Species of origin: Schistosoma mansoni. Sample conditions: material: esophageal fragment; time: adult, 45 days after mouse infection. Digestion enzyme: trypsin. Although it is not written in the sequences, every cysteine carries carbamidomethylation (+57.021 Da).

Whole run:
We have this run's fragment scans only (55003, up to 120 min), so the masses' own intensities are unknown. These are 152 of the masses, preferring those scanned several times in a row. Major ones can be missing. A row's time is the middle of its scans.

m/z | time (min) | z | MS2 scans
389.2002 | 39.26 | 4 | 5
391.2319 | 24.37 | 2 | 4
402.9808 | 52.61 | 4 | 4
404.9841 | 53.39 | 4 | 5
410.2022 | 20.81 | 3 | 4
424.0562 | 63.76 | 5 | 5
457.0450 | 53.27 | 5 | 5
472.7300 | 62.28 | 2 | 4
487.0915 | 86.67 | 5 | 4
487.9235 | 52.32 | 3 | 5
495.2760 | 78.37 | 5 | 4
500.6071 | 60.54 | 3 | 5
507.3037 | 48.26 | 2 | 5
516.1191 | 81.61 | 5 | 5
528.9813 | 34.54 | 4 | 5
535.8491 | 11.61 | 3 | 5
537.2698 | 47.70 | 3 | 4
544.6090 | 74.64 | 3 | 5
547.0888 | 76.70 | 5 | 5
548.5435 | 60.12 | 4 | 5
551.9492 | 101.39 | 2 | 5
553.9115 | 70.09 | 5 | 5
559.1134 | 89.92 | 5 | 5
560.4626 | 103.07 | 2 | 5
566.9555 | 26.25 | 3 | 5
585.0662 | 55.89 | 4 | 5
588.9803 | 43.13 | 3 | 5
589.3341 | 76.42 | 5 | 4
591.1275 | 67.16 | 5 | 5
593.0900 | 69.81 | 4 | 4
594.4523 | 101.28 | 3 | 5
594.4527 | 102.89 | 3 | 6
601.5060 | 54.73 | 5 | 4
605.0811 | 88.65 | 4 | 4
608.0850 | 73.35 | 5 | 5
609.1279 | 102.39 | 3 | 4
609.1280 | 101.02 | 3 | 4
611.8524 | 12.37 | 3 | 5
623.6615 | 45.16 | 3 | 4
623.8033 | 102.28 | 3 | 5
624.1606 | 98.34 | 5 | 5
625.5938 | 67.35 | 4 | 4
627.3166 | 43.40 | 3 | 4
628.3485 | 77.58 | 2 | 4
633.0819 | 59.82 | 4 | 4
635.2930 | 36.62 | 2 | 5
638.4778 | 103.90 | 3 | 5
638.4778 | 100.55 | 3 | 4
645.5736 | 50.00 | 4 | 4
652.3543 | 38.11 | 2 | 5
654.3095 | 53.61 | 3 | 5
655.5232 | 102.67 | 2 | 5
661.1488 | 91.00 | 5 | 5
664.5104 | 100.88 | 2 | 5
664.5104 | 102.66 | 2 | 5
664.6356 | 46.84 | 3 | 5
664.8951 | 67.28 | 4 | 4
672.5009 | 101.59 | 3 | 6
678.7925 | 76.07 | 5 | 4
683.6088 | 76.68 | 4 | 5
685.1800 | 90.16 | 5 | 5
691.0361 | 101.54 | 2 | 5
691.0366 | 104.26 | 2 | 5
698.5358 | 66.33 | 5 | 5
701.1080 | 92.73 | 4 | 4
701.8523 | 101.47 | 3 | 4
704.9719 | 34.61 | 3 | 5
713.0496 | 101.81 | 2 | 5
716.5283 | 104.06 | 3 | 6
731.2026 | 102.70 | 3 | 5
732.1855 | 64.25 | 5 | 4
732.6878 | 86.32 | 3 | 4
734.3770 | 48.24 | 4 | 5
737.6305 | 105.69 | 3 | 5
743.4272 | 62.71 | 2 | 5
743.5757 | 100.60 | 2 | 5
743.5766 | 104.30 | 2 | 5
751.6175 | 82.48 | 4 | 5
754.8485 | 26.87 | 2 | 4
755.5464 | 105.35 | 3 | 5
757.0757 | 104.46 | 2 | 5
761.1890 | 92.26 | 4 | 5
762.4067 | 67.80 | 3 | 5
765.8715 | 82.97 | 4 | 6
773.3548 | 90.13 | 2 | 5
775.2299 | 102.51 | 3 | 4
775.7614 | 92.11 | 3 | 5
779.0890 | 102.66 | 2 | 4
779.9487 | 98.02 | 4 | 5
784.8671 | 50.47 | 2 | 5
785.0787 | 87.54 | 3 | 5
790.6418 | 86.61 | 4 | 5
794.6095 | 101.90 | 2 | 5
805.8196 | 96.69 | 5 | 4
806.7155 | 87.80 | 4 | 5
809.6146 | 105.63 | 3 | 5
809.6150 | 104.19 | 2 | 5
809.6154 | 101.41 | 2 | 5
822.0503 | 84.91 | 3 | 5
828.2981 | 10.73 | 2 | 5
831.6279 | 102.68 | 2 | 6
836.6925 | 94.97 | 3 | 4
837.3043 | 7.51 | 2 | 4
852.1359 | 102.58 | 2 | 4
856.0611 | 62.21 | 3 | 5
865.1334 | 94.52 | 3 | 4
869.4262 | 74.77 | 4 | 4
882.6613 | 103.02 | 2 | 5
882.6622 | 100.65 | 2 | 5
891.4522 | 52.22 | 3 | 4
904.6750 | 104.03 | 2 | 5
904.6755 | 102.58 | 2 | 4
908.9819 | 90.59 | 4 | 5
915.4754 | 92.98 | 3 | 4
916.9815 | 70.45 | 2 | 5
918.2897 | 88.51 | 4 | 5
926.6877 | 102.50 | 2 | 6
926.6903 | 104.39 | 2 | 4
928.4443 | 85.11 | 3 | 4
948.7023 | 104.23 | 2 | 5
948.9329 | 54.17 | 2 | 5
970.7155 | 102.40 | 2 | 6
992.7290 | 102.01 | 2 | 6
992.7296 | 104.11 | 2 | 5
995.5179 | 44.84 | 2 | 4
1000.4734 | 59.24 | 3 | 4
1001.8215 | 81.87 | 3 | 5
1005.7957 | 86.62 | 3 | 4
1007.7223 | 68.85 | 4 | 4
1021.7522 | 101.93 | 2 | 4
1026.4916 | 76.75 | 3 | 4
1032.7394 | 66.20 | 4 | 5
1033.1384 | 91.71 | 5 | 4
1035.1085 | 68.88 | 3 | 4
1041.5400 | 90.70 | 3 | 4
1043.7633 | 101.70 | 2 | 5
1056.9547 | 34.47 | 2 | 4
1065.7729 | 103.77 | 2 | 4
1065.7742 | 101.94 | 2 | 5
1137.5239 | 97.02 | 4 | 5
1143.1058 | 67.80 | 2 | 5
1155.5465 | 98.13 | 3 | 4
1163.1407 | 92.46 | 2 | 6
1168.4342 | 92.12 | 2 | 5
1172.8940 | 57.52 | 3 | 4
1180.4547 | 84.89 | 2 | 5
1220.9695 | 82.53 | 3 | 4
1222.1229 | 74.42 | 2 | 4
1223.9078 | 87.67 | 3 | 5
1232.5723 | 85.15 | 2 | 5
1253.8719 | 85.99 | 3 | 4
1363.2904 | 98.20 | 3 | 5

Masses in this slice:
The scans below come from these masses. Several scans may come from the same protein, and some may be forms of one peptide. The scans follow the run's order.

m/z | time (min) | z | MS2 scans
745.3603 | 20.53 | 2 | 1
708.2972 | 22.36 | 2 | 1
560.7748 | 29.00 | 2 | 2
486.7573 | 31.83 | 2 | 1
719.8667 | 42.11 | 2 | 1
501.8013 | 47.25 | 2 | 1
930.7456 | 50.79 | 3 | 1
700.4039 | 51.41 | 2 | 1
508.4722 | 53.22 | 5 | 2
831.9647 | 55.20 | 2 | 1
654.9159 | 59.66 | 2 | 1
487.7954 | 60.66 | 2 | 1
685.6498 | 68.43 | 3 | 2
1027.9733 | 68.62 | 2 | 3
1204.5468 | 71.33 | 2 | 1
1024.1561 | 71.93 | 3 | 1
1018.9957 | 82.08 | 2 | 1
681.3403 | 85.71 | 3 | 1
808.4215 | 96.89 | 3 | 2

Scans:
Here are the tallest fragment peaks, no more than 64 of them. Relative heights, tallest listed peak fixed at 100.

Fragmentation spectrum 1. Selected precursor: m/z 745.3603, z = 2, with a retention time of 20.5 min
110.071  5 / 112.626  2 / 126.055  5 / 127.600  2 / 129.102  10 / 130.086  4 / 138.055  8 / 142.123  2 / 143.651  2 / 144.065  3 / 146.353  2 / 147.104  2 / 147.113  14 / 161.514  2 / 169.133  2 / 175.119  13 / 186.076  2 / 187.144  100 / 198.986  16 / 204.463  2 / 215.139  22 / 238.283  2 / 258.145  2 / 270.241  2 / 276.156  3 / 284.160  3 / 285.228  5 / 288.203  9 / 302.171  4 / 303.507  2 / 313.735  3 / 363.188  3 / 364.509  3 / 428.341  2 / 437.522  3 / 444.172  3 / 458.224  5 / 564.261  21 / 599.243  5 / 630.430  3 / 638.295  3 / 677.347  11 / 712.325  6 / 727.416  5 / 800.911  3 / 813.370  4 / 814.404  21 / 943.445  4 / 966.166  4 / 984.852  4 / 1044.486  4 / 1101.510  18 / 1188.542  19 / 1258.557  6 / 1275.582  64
Peak annotations:
110.071: imm(H)
129.102: y(1)-H2O
130.086: y(1)-NH3
147.113: y(1)
187.144: a(2)
215.139: b(2)
258.145: y(2)-H2O
276.156: y(2)
284.160: b(3)-H2O
302.171: b(3)
363.188: y(3)
564.261: y(5)
638.295: y(12) 2+
677.347: y(6)
813.370: b(8)
814.404: y(7)
943.445: y(8)
1044.486: y(9)
1101.510: y(10)
1188.542: y(11)
1258.557: y(12)-NH3
1275.582: y(12)
Assignment: TLSSGTEHISNSEK
Reliability: 0.99
From: Tumor protein d52, putative (G4M0I5)

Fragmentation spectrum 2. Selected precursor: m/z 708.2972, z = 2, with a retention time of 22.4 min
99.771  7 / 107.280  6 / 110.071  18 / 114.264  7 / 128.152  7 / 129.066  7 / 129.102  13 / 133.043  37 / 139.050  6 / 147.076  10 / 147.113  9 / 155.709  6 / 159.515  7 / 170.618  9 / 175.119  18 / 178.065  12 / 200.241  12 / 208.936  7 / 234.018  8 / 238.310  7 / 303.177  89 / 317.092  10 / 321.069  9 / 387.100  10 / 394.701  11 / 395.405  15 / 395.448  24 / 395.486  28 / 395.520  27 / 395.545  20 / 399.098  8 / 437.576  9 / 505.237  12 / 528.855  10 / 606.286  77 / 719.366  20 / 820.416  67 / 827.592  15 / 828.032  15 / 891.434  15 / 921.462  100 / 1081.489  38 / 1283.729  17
Peak annotations:
133.043: imm(C(cam))
147.076: a(2)
175.119: y(1)
303.177: y(2)
317.092: b(3)-H2O
321.069: CC internal
505.237: y(4)
606.286: y(5)
719.366: y(6)
820.416: y(7)
921.462: y(8)
1081.489: y(9)
Assignment: SSCCTTLTSDQR
Reliability: 0.99
From: BTB domain-containing protein (A0A5K4F8A7)

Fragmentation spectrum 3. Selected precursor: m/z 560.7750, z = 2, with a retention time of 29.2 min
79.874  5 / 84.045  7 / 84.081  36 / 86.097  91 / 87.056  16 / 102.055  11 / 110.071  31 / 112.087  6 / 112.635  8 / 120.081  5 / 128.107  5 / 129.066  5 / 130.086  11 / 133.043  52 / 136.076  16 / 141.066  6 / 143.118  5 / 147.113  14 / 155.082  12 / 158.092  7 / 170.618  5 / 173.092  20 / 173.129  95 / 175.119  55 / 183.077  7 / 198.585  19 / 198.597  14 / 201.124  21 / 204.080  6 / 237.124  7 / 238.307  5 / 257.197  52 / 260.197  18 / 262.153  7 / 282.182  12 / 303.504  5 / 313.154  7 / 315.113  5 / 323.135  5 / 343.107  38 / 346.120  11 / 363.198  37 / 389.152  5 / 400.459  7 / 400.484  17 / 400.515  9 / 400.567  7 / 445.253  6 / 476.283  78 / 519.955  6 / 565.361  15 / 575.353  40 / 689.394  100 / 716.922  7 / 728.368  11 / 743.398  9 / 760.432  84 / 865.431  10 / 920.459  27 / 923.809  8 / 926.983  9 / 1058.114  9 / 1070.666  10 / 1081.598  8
Peak annotations:
84.045: imm(E-H2O)
86.097: imm(L/I)
87.056: imm(N)
102.055: a(1)
112.087: imm(R-NH3)
133.043: imm(C(cam))
158.092: y(1)-NH3
173.092: a(2)
175.119: y(1)
183.077: b(2)-H2O
262.153: y(2)
343.107: b(3)-H2O
346.120: CAN internal
363.198: y(3)
476.283: y(4)
575.353: y(5)
689.394: y(6)
743.398: y(7)-NH3
760.432: y(7)
920.459: y(8)
Assignment: EACANVLTSR
Reliability: 0.99
From: BTB domain-containing protein (A0A5K4F8A7)

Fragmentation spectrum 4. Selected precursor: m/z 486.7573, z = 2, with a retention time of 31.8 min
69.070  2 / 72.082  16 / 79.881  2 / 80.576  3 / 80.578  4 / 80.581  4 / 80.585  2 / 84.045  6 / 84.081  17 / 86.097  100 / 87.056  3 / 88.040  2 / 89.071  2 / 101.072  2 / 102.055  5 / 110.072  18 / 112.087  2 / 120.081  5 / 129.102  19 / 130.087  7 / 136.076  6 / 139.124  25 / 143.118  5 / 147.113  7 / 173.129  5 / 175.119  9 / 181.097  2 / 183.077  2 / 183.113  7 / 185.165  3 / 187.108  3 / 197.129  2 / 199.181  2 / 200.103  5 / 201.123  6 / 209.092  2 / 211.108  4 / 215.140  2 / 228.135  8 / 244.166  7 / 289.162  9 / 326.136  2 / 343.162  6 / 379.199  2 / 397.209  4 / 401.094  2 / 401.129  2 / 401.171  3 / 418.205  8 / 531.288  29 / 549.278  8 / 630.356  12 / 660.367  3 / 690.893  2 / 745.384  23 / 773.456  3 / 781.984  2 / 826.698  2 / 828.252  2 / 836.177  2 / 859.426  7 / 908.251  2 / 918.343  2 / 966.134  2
Peak annotations:
72.082: imm(V)
84.045: imm(E-H2O)
86.097: imm(L/I)
87.056: imm(N)
88.040: imm(D)
102.055: imm(E)
112.087: imm(R-NH3)
175.119: y(1)
211.108: b(2)-NH3
228.135: b(2)
289.162: y(2)
326.136: b(3)-NH3
343.162: b(3)
418.205: y(3)
531.288: y(4)
630.356: y(5)
745.384: y(6)
859.426: y(7)
Assignment: LNDVLENR
Reliability: 0.99
From: Probable ATP-dependent RNA helicase DDX23 (G4V9R1)

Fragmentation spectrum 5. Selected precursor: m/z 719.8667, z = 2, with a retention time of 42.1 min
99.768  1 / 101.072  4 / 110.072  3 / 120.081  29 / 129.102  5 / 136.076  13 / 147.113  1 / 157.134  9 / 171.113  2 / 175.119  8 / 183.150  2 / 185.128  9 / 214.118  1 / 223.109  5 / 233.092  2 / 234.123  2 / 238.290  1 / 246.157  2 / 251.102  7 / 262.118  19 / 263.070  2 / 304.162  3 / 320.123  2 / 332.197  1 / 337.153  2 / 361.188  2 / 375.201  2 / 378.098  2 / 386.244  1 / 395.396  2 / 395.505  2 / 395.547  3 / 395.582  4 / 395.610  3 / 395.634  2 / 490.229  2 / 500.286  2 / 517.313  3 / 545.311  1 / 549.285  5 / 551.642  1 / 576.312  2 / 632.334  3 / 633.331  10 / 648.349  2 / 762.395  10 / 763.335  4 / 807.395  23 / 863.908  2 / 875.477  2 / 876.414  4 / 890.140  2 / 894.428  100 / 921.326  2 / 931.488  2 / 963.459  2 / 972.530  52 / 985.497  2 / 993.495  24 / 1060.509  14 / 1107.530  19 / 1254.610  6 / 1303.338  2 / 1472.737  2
Peak annotations:
101.072: imm(Q)
120.081: imm(F)
157.134: a(2)
175.119: y(1)
185.128: b(2)
214.118: NV internal
234.123: FN-CO internal
262.118: FN internal
332.197: b(3)
361.188: FNV internal
375.201: LFN internal
517.313: a(5)
545.311: b(5)
576.312: y(5)
632.334: b(6)
633.331: y(6)
807.395: y(8)
876.414: y(9)-H2O
894.428: y(9)
993.495: y(10)
1107.530: y(11)
1254.610: y(12)
Assignment: ALFNVSSSGSVQSR
Reliability: 0.99
From: Putative rna and export factor binding protein (A0A3Q0KGX3)

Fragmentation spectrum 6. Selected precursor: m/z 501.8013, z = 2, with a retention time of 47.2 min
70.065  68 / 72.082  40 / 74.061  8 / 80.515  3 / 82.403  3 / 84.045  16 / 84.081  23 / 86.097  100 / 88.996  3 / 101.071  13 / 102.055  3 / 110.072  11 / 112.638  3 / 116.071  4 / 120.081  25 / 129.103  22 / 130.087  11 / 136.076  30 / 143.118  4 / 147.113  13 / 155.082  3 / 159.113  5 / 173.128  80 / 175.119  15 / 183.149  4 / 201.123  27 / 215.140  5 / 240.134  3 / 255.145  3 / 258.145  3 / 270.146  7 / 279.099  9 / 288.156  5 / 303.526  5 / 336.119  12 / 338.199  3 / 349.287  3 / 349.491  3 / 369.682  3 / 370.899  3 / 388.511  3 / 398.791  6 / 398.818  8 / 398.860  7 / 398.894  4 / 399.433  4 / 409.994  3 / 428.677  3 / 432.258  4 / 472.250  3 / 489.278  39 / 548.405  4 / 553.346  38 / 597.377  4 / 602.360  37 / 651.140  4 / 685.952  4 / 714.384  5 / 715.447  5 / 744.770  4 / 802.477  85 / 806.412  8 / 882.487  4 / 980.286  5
Peak annotations:
72.082: imm(V)
74.061: a(1)
86.097: imm(L/I)
173.128: a(2)
175.119: y(1)
201.123: b(2)
240.134: GLS-H2O internal
258.145: GLS internal
270.146: b(3)-H2O
288.156: b(3)
432.258: y(4)
472.250: y(5)-NH3
489.278: y(5)
602.360: y(6)
715.447: y(7)
802.477: y(8)
Assignment: TVSLIGGLSR
Reliability: 0.99
From: Probable ATP-dependent RNA helicase DDX23 (G4V9R1)

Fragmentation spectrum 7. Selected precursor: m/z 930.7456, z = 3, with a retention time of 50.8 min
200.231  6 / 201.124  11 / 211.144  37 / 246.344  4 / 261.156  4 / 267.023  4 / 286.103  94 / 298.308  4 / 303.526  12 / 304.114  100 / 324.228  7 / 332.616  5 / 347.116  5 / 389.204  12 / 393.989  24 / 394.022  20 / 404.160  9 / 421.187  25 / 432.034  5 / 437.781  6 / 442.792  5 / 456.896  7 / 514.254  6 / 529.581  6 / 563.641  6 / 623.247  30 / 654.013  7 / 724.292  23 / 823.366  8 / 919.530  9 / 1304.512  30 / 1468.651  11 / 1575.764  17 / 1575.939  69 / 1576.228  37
Peak annotations:
201.124: IS internal
211.144: LP internal
261.156: y(2)
286.103: b(3)-H2O
304.114: b(3)
324.228: LPI internal
404.160: y(3)-NH3
421.187: y(3)
514.254: b(5)
623.247: y(5)
724.292: y(6)
823.366: y(7)
1304.512: y(11)
Assignment: STDLPIISCEQLEHNDDVTSDCNK
Reliability: 0.90
From: Protein-tyrosine-phosphatase (A0A3Q0KEX7)

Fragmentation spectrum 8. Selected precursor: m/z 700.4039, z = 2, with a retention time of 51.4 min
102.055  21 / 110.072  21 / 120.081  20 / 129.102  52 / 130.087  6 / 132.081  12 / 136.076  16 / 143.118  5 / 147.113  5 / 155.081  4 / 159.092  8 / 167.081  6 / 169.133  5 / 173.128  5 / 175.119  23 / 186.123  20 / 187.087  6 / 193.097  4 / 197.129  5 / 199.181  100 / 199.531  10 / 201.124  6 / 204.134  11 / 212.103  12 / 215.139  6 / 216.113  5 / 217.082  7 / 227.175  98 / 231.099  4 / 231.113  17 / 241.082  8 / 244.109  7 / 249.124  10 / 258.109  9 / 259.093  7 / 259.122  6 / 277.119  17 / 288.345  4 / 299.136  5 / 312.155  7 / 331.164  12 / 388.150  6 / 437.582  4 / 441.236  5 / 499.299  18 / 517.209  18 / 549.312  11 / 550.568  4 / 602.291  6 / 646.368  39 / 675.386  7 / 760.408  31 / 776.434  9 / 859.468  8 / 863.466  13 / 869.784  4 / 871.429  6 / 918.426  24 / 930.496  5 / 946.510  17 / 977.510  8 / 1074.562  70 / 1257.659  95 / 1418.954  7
Peak annotations:
129.102: y(1)-H2O
130.087: y(1)-NH3
147.113: y(1)
186.123: y(2)-H2O
199.181: a(2)
204.134: y(2)
227.175: b(2)
299.136: PNS internal
675.386: y(7)
776.434: y(8)
863.466: y(9)
977.510: y(10)
1074.562: y(11)
Assignment: ILVPNSTAGMVIGK
Reliability: 0.99
From: Rna-binding protein related (A0A5K4F0S9)

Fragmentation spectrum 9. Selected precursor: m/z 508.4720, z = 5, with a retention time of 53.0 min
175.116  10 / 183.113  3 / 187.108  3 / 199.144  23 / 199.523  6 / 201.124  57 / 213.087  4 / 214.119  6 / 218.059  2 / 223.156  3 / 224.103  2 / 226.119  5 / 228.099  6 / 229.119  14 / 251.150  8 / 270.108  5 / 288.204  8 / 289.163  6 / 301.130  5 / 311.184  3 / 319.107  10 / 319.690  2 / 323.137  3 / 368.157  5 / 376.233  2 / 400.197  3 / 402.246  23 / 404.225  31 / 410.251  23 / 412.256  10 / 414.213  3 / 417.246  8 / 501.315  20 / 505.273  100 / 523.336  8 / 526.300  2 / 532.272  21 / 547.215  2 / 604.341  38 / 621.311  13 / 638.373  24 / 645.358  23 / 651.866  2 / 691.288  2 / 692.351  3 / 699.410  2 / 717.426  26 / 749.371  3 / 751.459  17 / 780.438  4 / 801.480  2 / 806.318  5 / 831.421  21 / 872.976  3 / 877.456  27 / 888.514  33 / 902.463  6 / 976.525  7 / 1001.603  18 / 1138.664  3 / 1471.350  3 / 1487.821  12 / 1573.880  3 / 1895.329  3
Peak annotations:
175.116: y(1)
199.144: b(2)
270.108: GPD internal
289.163: y(3)
319.690: y(6) 2+
376.233: y(7) 2+
400.197: VYH internal
402.246: y(4)
412.256: b(4)
414.213: YHL internal
501.315: y(5)
526.300: b(5)
638.373: y(6)
751.459: y(7)
888.514: y(8)
1001.603: y(9)
1138.664: y(10)
1487.821: y(13)
Assignment: VVVNNGPDGAQSVYHLHLHVLGGR
Reliability: 0.99
From: Putative histidine triad (Hit) protein (A0A3Q0KFK0)

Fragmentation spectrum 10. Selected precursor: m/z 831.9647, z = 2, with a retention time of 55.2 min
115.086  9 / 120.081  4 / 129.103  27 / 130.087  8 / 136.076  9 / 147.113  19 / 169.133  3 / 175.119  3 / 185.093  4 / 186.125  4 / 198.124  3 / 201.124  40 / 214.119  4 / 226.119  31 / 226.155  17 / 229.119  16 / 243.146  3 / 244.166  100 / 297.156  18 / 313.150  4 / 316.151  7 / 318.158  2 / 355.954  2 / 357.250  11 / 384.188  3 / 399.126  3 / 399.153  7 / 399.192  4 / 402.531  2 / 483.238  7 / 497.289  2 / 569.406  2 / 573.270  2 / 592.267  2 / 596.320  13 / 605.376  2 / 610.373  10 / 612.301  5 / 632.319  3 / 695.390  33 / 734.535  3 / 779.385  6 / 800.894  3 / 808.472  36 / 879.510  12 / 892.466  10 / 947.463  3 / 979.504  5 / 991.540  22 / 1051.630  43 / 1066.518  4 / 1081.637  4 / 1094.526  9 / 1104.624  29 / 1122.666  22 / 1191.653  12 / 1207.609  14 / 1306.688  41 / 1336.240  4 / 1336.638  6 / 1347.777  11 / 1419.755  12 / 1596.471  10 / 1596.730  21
Peak annotations:
120.081: imm(F)
129.103: y(1)-H2O
130.087: y(1)-NH3
147.113: y(1)
185.093: SP internal
198.124: PQ-CO internal
201.124: a(2)
226.119: PQ internal
226.155: y(2)-H2O
229.119: b(2)
244.166: y(2)
297.156: PQA internal
313.150: SPQ internal
316.151: b(3)
357.250: y(3)
384.188: SPQA internal
483.238: PTHF internal
497.289: HFLV internal
569.406: y(5)
596.320: PTHFL internal
612.301: b(6)
632.319: PQAPTH internal
695.390: PTHFLV internal
947.463: b(9)
1051.630: y(9)
1094.526: b(10)
1122.666: y(10)
1207.609: b(11)
1306.688: b(12)
1347.777: y(12)
1419.755: b(13)
Assignment: DISPQAPTHFLVIPK
Reliability: 0.99
From: Putative histidine triad (Hit) protein (A0A3Q0KFK0)

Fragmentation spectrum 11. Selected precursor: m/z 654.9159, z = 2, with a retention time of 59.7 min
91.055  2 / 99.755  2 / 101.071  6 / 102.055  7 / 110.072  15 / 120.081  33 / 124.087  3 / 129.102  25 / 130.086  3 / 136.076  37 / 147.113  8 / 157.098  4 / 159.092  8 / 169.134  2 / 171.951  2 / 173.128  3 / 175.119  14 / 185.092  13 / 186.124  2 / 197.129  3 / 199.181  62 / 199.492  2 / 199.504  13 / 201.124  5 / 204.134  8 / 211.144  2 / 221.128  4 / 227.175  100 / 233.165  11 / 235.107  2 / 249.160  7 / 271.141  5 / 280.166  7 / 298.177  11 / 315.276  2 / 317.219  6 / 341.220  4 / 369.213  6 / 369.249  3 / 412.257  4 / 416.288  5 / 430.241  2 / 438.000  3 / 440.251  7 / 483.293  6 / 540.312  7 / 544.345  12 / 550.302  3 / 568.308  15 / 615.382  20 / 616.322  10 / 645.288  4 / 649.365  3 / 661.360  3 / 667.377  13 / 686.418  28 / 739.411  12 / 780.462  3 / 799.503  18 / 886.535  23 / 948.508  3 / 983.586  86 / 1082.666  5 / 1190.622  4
Peak annotations:
129.102: y(1)-H2O
130.086: y(1)-NH3
147.113: y(1)
157.098: PS-CO internal
169.134: VP-CO internal
173.128: SI-CO internal
185.092: PS internal
186.124: y(2)-H2O
197.129: VP internal
199.181: a(2)
201.124: SI internal
204.134: y(2)
227.175: b(2)
271.141: AAGA internal
280.166: PSI-H2O internal
298.177: PSI internal
317.219: y(3)
341.220: GAVI internal
369.213: PSIA internal
416.288: y(4)
440.251: PSIAA internal
483.293: y(11)-H2O 2+
544.345: y(6)
615.382: y(7)
686.418: y(8)
799.503: y(9)
886.535: y(10)
983.586: y(11)
1082.666: y(12)
Assignment: ILVPSIAAGAVIGK
Reliability: 0.99
From: Rna-binding protein related (A0A5K4F0S9)

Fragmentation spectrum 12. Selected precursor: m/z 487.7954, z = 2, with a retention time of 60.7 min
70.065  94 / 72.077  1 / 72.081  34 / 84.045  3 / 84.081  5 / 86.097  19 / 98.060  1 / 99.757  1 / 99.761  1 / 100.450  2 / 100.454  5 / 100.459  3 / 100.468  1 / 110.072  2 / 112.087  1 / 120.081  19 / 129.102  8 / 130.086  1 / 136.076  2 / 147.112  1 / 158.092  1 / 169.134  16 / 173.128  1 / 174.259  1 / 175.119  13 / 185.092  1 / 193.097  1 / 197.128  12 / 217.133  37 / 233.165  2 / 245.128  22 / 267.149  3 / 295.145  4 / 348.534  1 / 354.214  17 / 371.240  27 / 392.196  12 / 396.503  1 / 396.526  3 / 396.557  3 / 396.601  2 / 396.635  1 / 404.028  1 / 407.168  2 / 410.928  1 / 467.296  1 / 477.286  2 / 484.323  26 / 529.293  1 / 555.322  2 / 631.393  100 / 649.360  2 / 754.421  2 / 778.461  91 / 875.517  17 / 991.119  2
Peak annotations:
70.065: imm(P)
72.081: imm(V)
86.097: imm(L/I)
112.087: imm(R-NH3)
120.081: imm(F)
158.092: y(1)-NH3
169.134: a(2)
175.119: y(1)
197.128: b(2)
217.133: PF-CO internal
245.128: PF internal
267.149: FF-CO internal
295.145: FF internal
354.214: y(3)-NH3
371.240: y(3)
392.196: PFF internal
467.296: y(4)-NH3
484.323: y(4)
631.393: y(5)
778.461: y(6)
875.517: y(7)
Assignment: VPFFIPVR
Reliability: 0.99
From: Putative rna and export factor binding protein (A0A3Q0KGX3)

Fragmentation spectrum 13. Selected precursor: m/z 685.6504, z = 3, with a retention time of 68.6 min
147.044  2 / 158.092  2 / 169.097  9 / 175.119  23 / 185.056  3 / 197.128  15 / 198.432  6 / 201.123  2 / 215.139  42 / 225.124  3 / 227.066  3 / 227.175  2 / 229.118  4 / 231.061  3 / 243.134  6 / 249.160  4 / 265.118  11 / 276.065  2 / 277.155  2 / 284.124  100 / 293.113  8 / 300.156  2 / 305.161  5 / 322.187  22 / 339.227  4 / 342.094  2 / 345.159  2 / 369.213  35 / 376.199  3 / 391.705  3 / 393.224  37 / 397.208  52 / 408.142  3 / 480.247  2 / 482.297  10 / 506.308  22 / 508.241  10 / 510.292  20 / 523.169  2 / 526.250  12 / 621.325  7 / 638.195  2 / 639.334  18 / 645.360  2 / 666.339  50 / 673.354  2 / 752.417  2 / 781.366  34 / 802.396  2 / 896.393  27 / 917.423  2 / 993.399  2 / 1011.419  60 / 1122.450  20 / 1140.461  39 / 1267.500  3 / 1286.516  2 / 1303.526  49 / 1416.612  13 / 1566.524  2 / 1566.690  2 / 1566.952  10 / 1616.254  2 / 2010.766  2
Peak annotations:
158.092: y(1)-NH3
169.097: PA internal
175.119: y(1)
201.123: DI-CO internal
215.139: a(2)
225.124: b(2)-H2O
227.175: II internal
229.118: DI internal
231.061: DD internal
243.134: b(2)
249.160: IY-CO internal
265.118: YE-CO internal
276.065: DC internal
277.155: IY internal
284.124: PAD internal
293.113: YE internal
300.156: ADI internal
305.161: y(2)-NH3
322.187: y(2)
345.159: CLA internal
376.199: y(3)-NH3
393.224: y(3)
397.208: IPAD internal
408.142: YED internal
506.308: y(4)
508.241: b(5)-H2O
510.292: PADII internal
523.169: YEDD internal
526.250: b(5)
621.325: b(6)-H2O
639.334: b(6)
666.339: y(5)
673.354: PADIIY internal
752.417: b(7)
781.366: y(6)
896.393: y(7)
1011.419: y(8)
1122.450: y(9)-H2O
1140.461: y(9)
1303.526: y(10)
1416.612: y(11)
Assignment: EIPADIIYEDDDCLAFR
Reliability: 0.99
From: Putative histidine triad (Hit) protein (A0A3Q0KFK0)

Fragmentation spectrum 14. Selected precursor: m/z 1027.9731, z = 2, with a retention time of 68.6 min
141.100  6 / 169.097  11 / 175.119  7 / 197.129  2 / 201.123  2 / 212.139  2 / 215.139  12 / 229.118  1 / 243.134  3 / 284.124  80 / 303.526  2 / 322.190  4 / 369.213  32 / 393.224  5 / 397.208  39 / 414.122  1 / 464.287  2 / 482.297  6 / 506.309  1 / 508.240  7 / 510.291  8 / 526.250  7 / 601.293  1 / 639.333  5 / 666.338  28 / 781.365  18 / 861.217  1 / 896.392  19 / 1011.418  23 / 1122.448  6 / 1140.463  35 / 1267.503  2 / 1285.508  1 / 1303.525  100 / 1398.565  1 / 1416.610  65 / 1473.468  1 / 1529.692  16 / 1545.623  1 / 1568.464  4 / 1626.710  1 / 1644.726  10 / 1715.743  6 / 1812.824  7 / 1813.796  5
Same neutral mass as scan 13, at another charge and at about the same time. Shared peaks include that scan's y(4), y(5), y(6), y(7), y(8), y(9), y(10) and y(11).
Peak annotations:
169.097: PA internal
175.119: y(1)
201.123: DI-CO internal
215.139: a(2)
229.118: DI internal
243.134: b(2)
284.124: PAD internal
322.190: y(2)
393.224: y(3)
397.208: IPAD internal
506.309: y(4)
508.240: b(5)-H2O
510.291: PADII internal
526.250: b(5)
639.333: b(6)
666.338: y(5)
781.365: y(6)
896.392: y(7)
1011.418: y(8)
1122.448: y(9)-H2O
1140.463: y(9)
1285.508: y(10)-H2O
1303.525: y(10)
1416.610: y(11)
1529.692: y(12)
1626.710: y(13)-H2O
1644.726: y(13)
1715.743: y(14)
1812.824: y(15)
Assignment: EIPADIIYEDDDCLAFR
Reliability: 0.99
From: Putative histidine triad (Hit) protein (A0A3Q0KFK0)

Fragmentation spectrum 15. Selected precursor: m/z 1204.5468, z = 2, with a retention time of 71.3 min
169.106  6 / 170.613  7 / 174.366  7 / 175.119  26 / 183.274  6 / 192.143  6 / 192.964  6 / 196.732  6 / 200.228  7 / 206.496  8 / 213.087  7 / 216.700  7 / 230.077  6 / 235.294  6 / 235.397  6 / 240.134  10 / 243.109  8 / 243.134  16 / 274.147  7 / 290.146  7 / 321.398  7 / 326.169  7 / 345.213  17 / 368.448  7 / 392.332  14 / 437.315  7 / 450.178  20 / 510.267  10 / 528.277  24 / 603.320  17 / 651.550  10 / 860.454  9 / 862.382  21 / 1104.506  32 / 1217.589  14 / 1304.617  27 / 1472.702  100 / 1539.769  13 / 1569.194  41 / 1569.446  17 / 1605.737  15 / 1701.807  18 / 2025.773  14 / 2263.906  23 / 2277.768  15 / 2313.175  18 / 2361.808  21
Peak annotations:
175.119: y(1)
243.134: b(2)
290.146: y(2)
450.178: y(3)
862.382: y(7)
1104.506: y(9)
1217.589: y(10)
1304.617: y(11)
1472.702: y(13)
1701.807: y(15)
Assignment: IEWDYDNPASLLENGQICDR
Reliability: 0.99
From: Delta-like protein (A0A3Q0KLB5)

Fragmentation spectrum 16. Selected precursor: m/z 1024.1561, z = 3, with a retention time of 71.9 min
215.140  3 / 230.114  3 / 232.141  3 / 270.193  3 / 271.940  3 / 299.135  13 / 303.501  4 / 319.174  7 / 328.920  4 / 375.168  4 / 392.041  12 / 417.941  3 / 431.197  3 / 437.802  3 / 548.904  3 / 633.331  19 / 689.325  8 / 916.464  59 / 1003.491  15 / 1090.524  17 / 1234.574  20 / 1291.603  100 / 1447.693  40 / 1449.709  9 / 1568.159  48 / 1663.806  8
Peak annotations:
215.140: b(2)
230.114: QT internal
232.141: y(2)
319.174: y(3)
375.168: b(3)
633.331: y(6)
689.325: b(6)
916.464: y(8)
1003.491: y(9)
1090.524: y(10)
1234.574: y(12)
1291.603: y(13)
1447.693: y(15)
Assignment: TICSNLSGDLFSQTVGVGGSSSPWSNISGR
Reliability: 0.90
From: Rna-binding protein related (A0A5K4F0S9)

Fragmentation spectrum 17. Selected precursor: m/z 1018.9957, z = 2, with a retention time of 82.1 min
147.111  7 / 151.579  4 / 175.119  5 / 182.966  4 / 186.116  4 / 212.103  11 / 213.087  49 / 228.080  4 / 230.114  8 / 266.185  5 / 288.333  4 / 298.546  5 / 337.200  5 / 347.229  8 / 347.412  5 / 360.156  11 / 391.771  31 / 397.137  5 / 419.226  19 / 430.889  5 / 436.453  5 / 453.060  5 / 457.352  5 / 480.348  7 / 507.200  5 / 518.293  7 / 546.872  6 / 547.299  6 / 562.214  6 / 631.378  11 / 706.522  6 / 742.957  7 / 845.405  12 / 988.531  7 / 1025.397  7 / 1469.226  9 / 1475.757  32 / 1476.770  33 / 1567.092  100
Peak annotations:
147.111: y(1)
397.137: b(4)-H2O
419.226: y(4)
518.293: y(5)
562.214: b(5)
631.378: y(6)
988.531: y(9)
1475.757: y(13)
1476.770: y(13) M+1
Assignment: DSPDFPNYLEEVLVGNTK
Reliability: 0.90
From: Proteasome-associated protein ECM29 homolog (A0A3Q0KBX2)

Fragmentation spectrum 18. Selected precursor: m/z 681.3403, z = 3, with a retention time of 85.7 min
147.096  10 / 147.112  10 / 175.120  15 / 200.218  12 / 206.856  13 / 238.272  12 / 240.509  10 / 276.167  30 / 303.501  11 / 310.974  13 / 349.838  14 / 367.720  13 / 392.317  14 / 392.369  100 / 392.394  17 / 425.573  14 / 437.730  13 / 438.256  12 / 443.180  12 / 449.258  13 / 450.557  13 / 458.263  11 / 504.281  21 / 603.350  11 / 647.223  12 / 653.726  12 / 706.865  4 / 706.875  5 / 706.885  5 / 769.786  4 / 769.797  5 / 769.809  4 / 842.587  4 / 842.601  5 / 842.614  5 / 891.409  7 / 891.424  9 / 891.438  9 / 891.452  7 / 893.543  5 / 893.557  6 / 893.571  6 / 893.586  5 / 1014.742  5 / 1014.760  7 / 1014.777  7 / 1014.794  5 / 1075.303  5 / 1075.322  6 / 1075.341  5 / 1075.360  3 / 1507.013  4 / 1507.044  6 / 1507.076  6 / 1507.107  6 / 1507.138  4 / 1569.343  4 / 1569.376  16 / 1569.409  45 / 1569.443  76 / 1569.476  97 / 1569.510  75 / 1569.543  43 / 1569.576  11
Peak annotations: no assignments
Assignment: no peptide assigned

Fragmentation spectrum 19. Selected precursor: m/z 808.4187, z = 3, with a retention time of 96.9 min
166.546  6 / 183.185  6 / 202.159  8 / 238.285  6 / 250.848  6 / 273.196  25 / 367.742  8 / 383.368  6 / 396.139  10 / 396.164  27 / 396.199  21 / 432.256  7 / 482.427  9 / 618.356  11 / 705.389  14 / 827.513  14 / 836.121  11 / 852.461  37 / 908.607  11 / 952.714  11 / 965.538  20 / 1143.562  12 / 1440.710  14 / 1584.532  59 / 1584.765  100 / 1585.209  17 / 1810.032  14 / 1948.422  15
Peak annotations:
432.256: y(4)
618.356: y(6)
705.389: y(7)
852.461: y(8)
965.538: y(9)
1440.710: b(13)-H2O
Assignment: NLQPSVTLDDVFELFSSVGSLR
Reliability: 0.60
Other candidates: another sequence or form [0.40]
From: Putative rna and export factor binding protein (A0A3Q0KGX3), if the peptide is right

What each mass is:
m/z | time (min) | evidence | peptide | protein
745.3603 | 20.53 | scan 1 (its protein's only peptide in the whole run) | TLSSGTEHISNSEK | Tumor protein d52, putative (G4M0I5) (rests on one peptide)
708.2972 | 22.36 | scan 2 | SSCCTTLTSDQR | BTB domain-containing protein (A0A5K4F8A7)
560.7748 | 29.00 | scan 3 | EACANVLTSR | BTB domain-containing protein (A0A5K4F8A7)
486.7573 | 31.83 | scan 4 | LNDVLENR | Probable ATP-dependent RNA helicase DDX23 (G4V9R1)
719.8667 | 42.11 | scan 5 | ALFNVSSSGSVQSR | Putative rna and export factor binding protein (A0A3Q0KGX3)
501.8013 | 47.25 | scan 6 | TVSLIGGLSR | Probable ATP-dependent RNA helicase DDX23 (G4V9R1)
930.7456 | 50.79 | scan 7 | STDLPIISCEQLEHNDDVTSDCNK | Protein-tyrosine-phosphatase (A0A3Q0KEX7)
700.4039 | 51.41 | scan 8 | ILVPNSTAGMVIGK | Rna-binding protein related (A0A5K4F0S9)
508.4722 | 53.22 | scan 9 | VVVNNGPDGAQSVYHLHLHVLGGR | Putative histidine triad (Hit) protein (A0A3Q0KFK0)
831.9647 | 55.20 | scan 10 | DISPQAPTHFLVIPK | Putative histidine triad (Hit) protein (A0A3Q0KFK0)
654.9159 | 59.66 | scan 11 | ILVPSIAAGAVIGK | Rna-binding protein related (A0A5K4F0S9)
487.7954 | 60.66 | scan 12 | VPFFIPVR | Putative rna and export factor binding protein (A0A3Q0KGX3)
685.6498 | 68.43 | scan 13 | EIPADIIYEDDDCLAFR | Putative histidine triad (Hit) protein (A0A3Q0KFK0)
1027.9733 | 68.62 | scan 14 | EIPADIIYEDDDCLAFR | Putative histidine triad (Hit) protein (A0A3Q0KFK0)
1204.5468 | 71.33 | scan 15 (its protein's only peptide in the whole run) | IEWDYDNPASLLENGQICDR | Delta-like protein (A0A3Q0KLB5) (rests on one peptide)
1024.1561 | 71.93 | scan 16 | TICSNLSGDLFSQTVGVGGSSSPWSNISGR | Rna-binding protein related (A0A5K4F0S9)
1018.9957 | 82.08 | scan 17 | DSPDFPNYLEEVLVGNTK | Proteasome-associated protein ECM29 homolog (A0A3Q0KBX2)
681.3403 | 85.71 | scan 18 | unknown | -
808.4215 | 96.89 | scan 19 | NLQPSVTLDDVFELFSSVGSLR (uncertain) | Putative rna and export factor binding protein (A0A3Q0KGX3), if the peptide is right

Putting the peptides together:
- Scans 2 and 3: 2 peptides of BTB domain-containing protein (A0A5K4F8A7). These scans cover residues 812-821 and 947-958 of its 983 residues.
- Scans 4 and 6: 2 peptides of Probable ATP-dependent RNA helicase DDX23 (G4V9R1). These scans cover residues 471-480 and 501-508 of its 793 residues.
- Scans 5 and 12: 2 peptides of Putative rna and export factor binding protein (A0A3Q0KGX3). These scans cover residues 89-96 and 305-318 of its 328 residues. Scan 19 may belong here too.
- Scans 8, 11 and 16: 3 peptides of Rna-binding protein related (A0A5K4F0S9). These scans cover residues 42-55, 134-147 and 341-370 of its 888 residues.
- Scans 9, 10, 13 and 14: 3 peptides of Putative histidine triad (Hit) protein (A0A3Q0KFK0). These scans cover residues 27-58 and 97-120 of its 127 residues.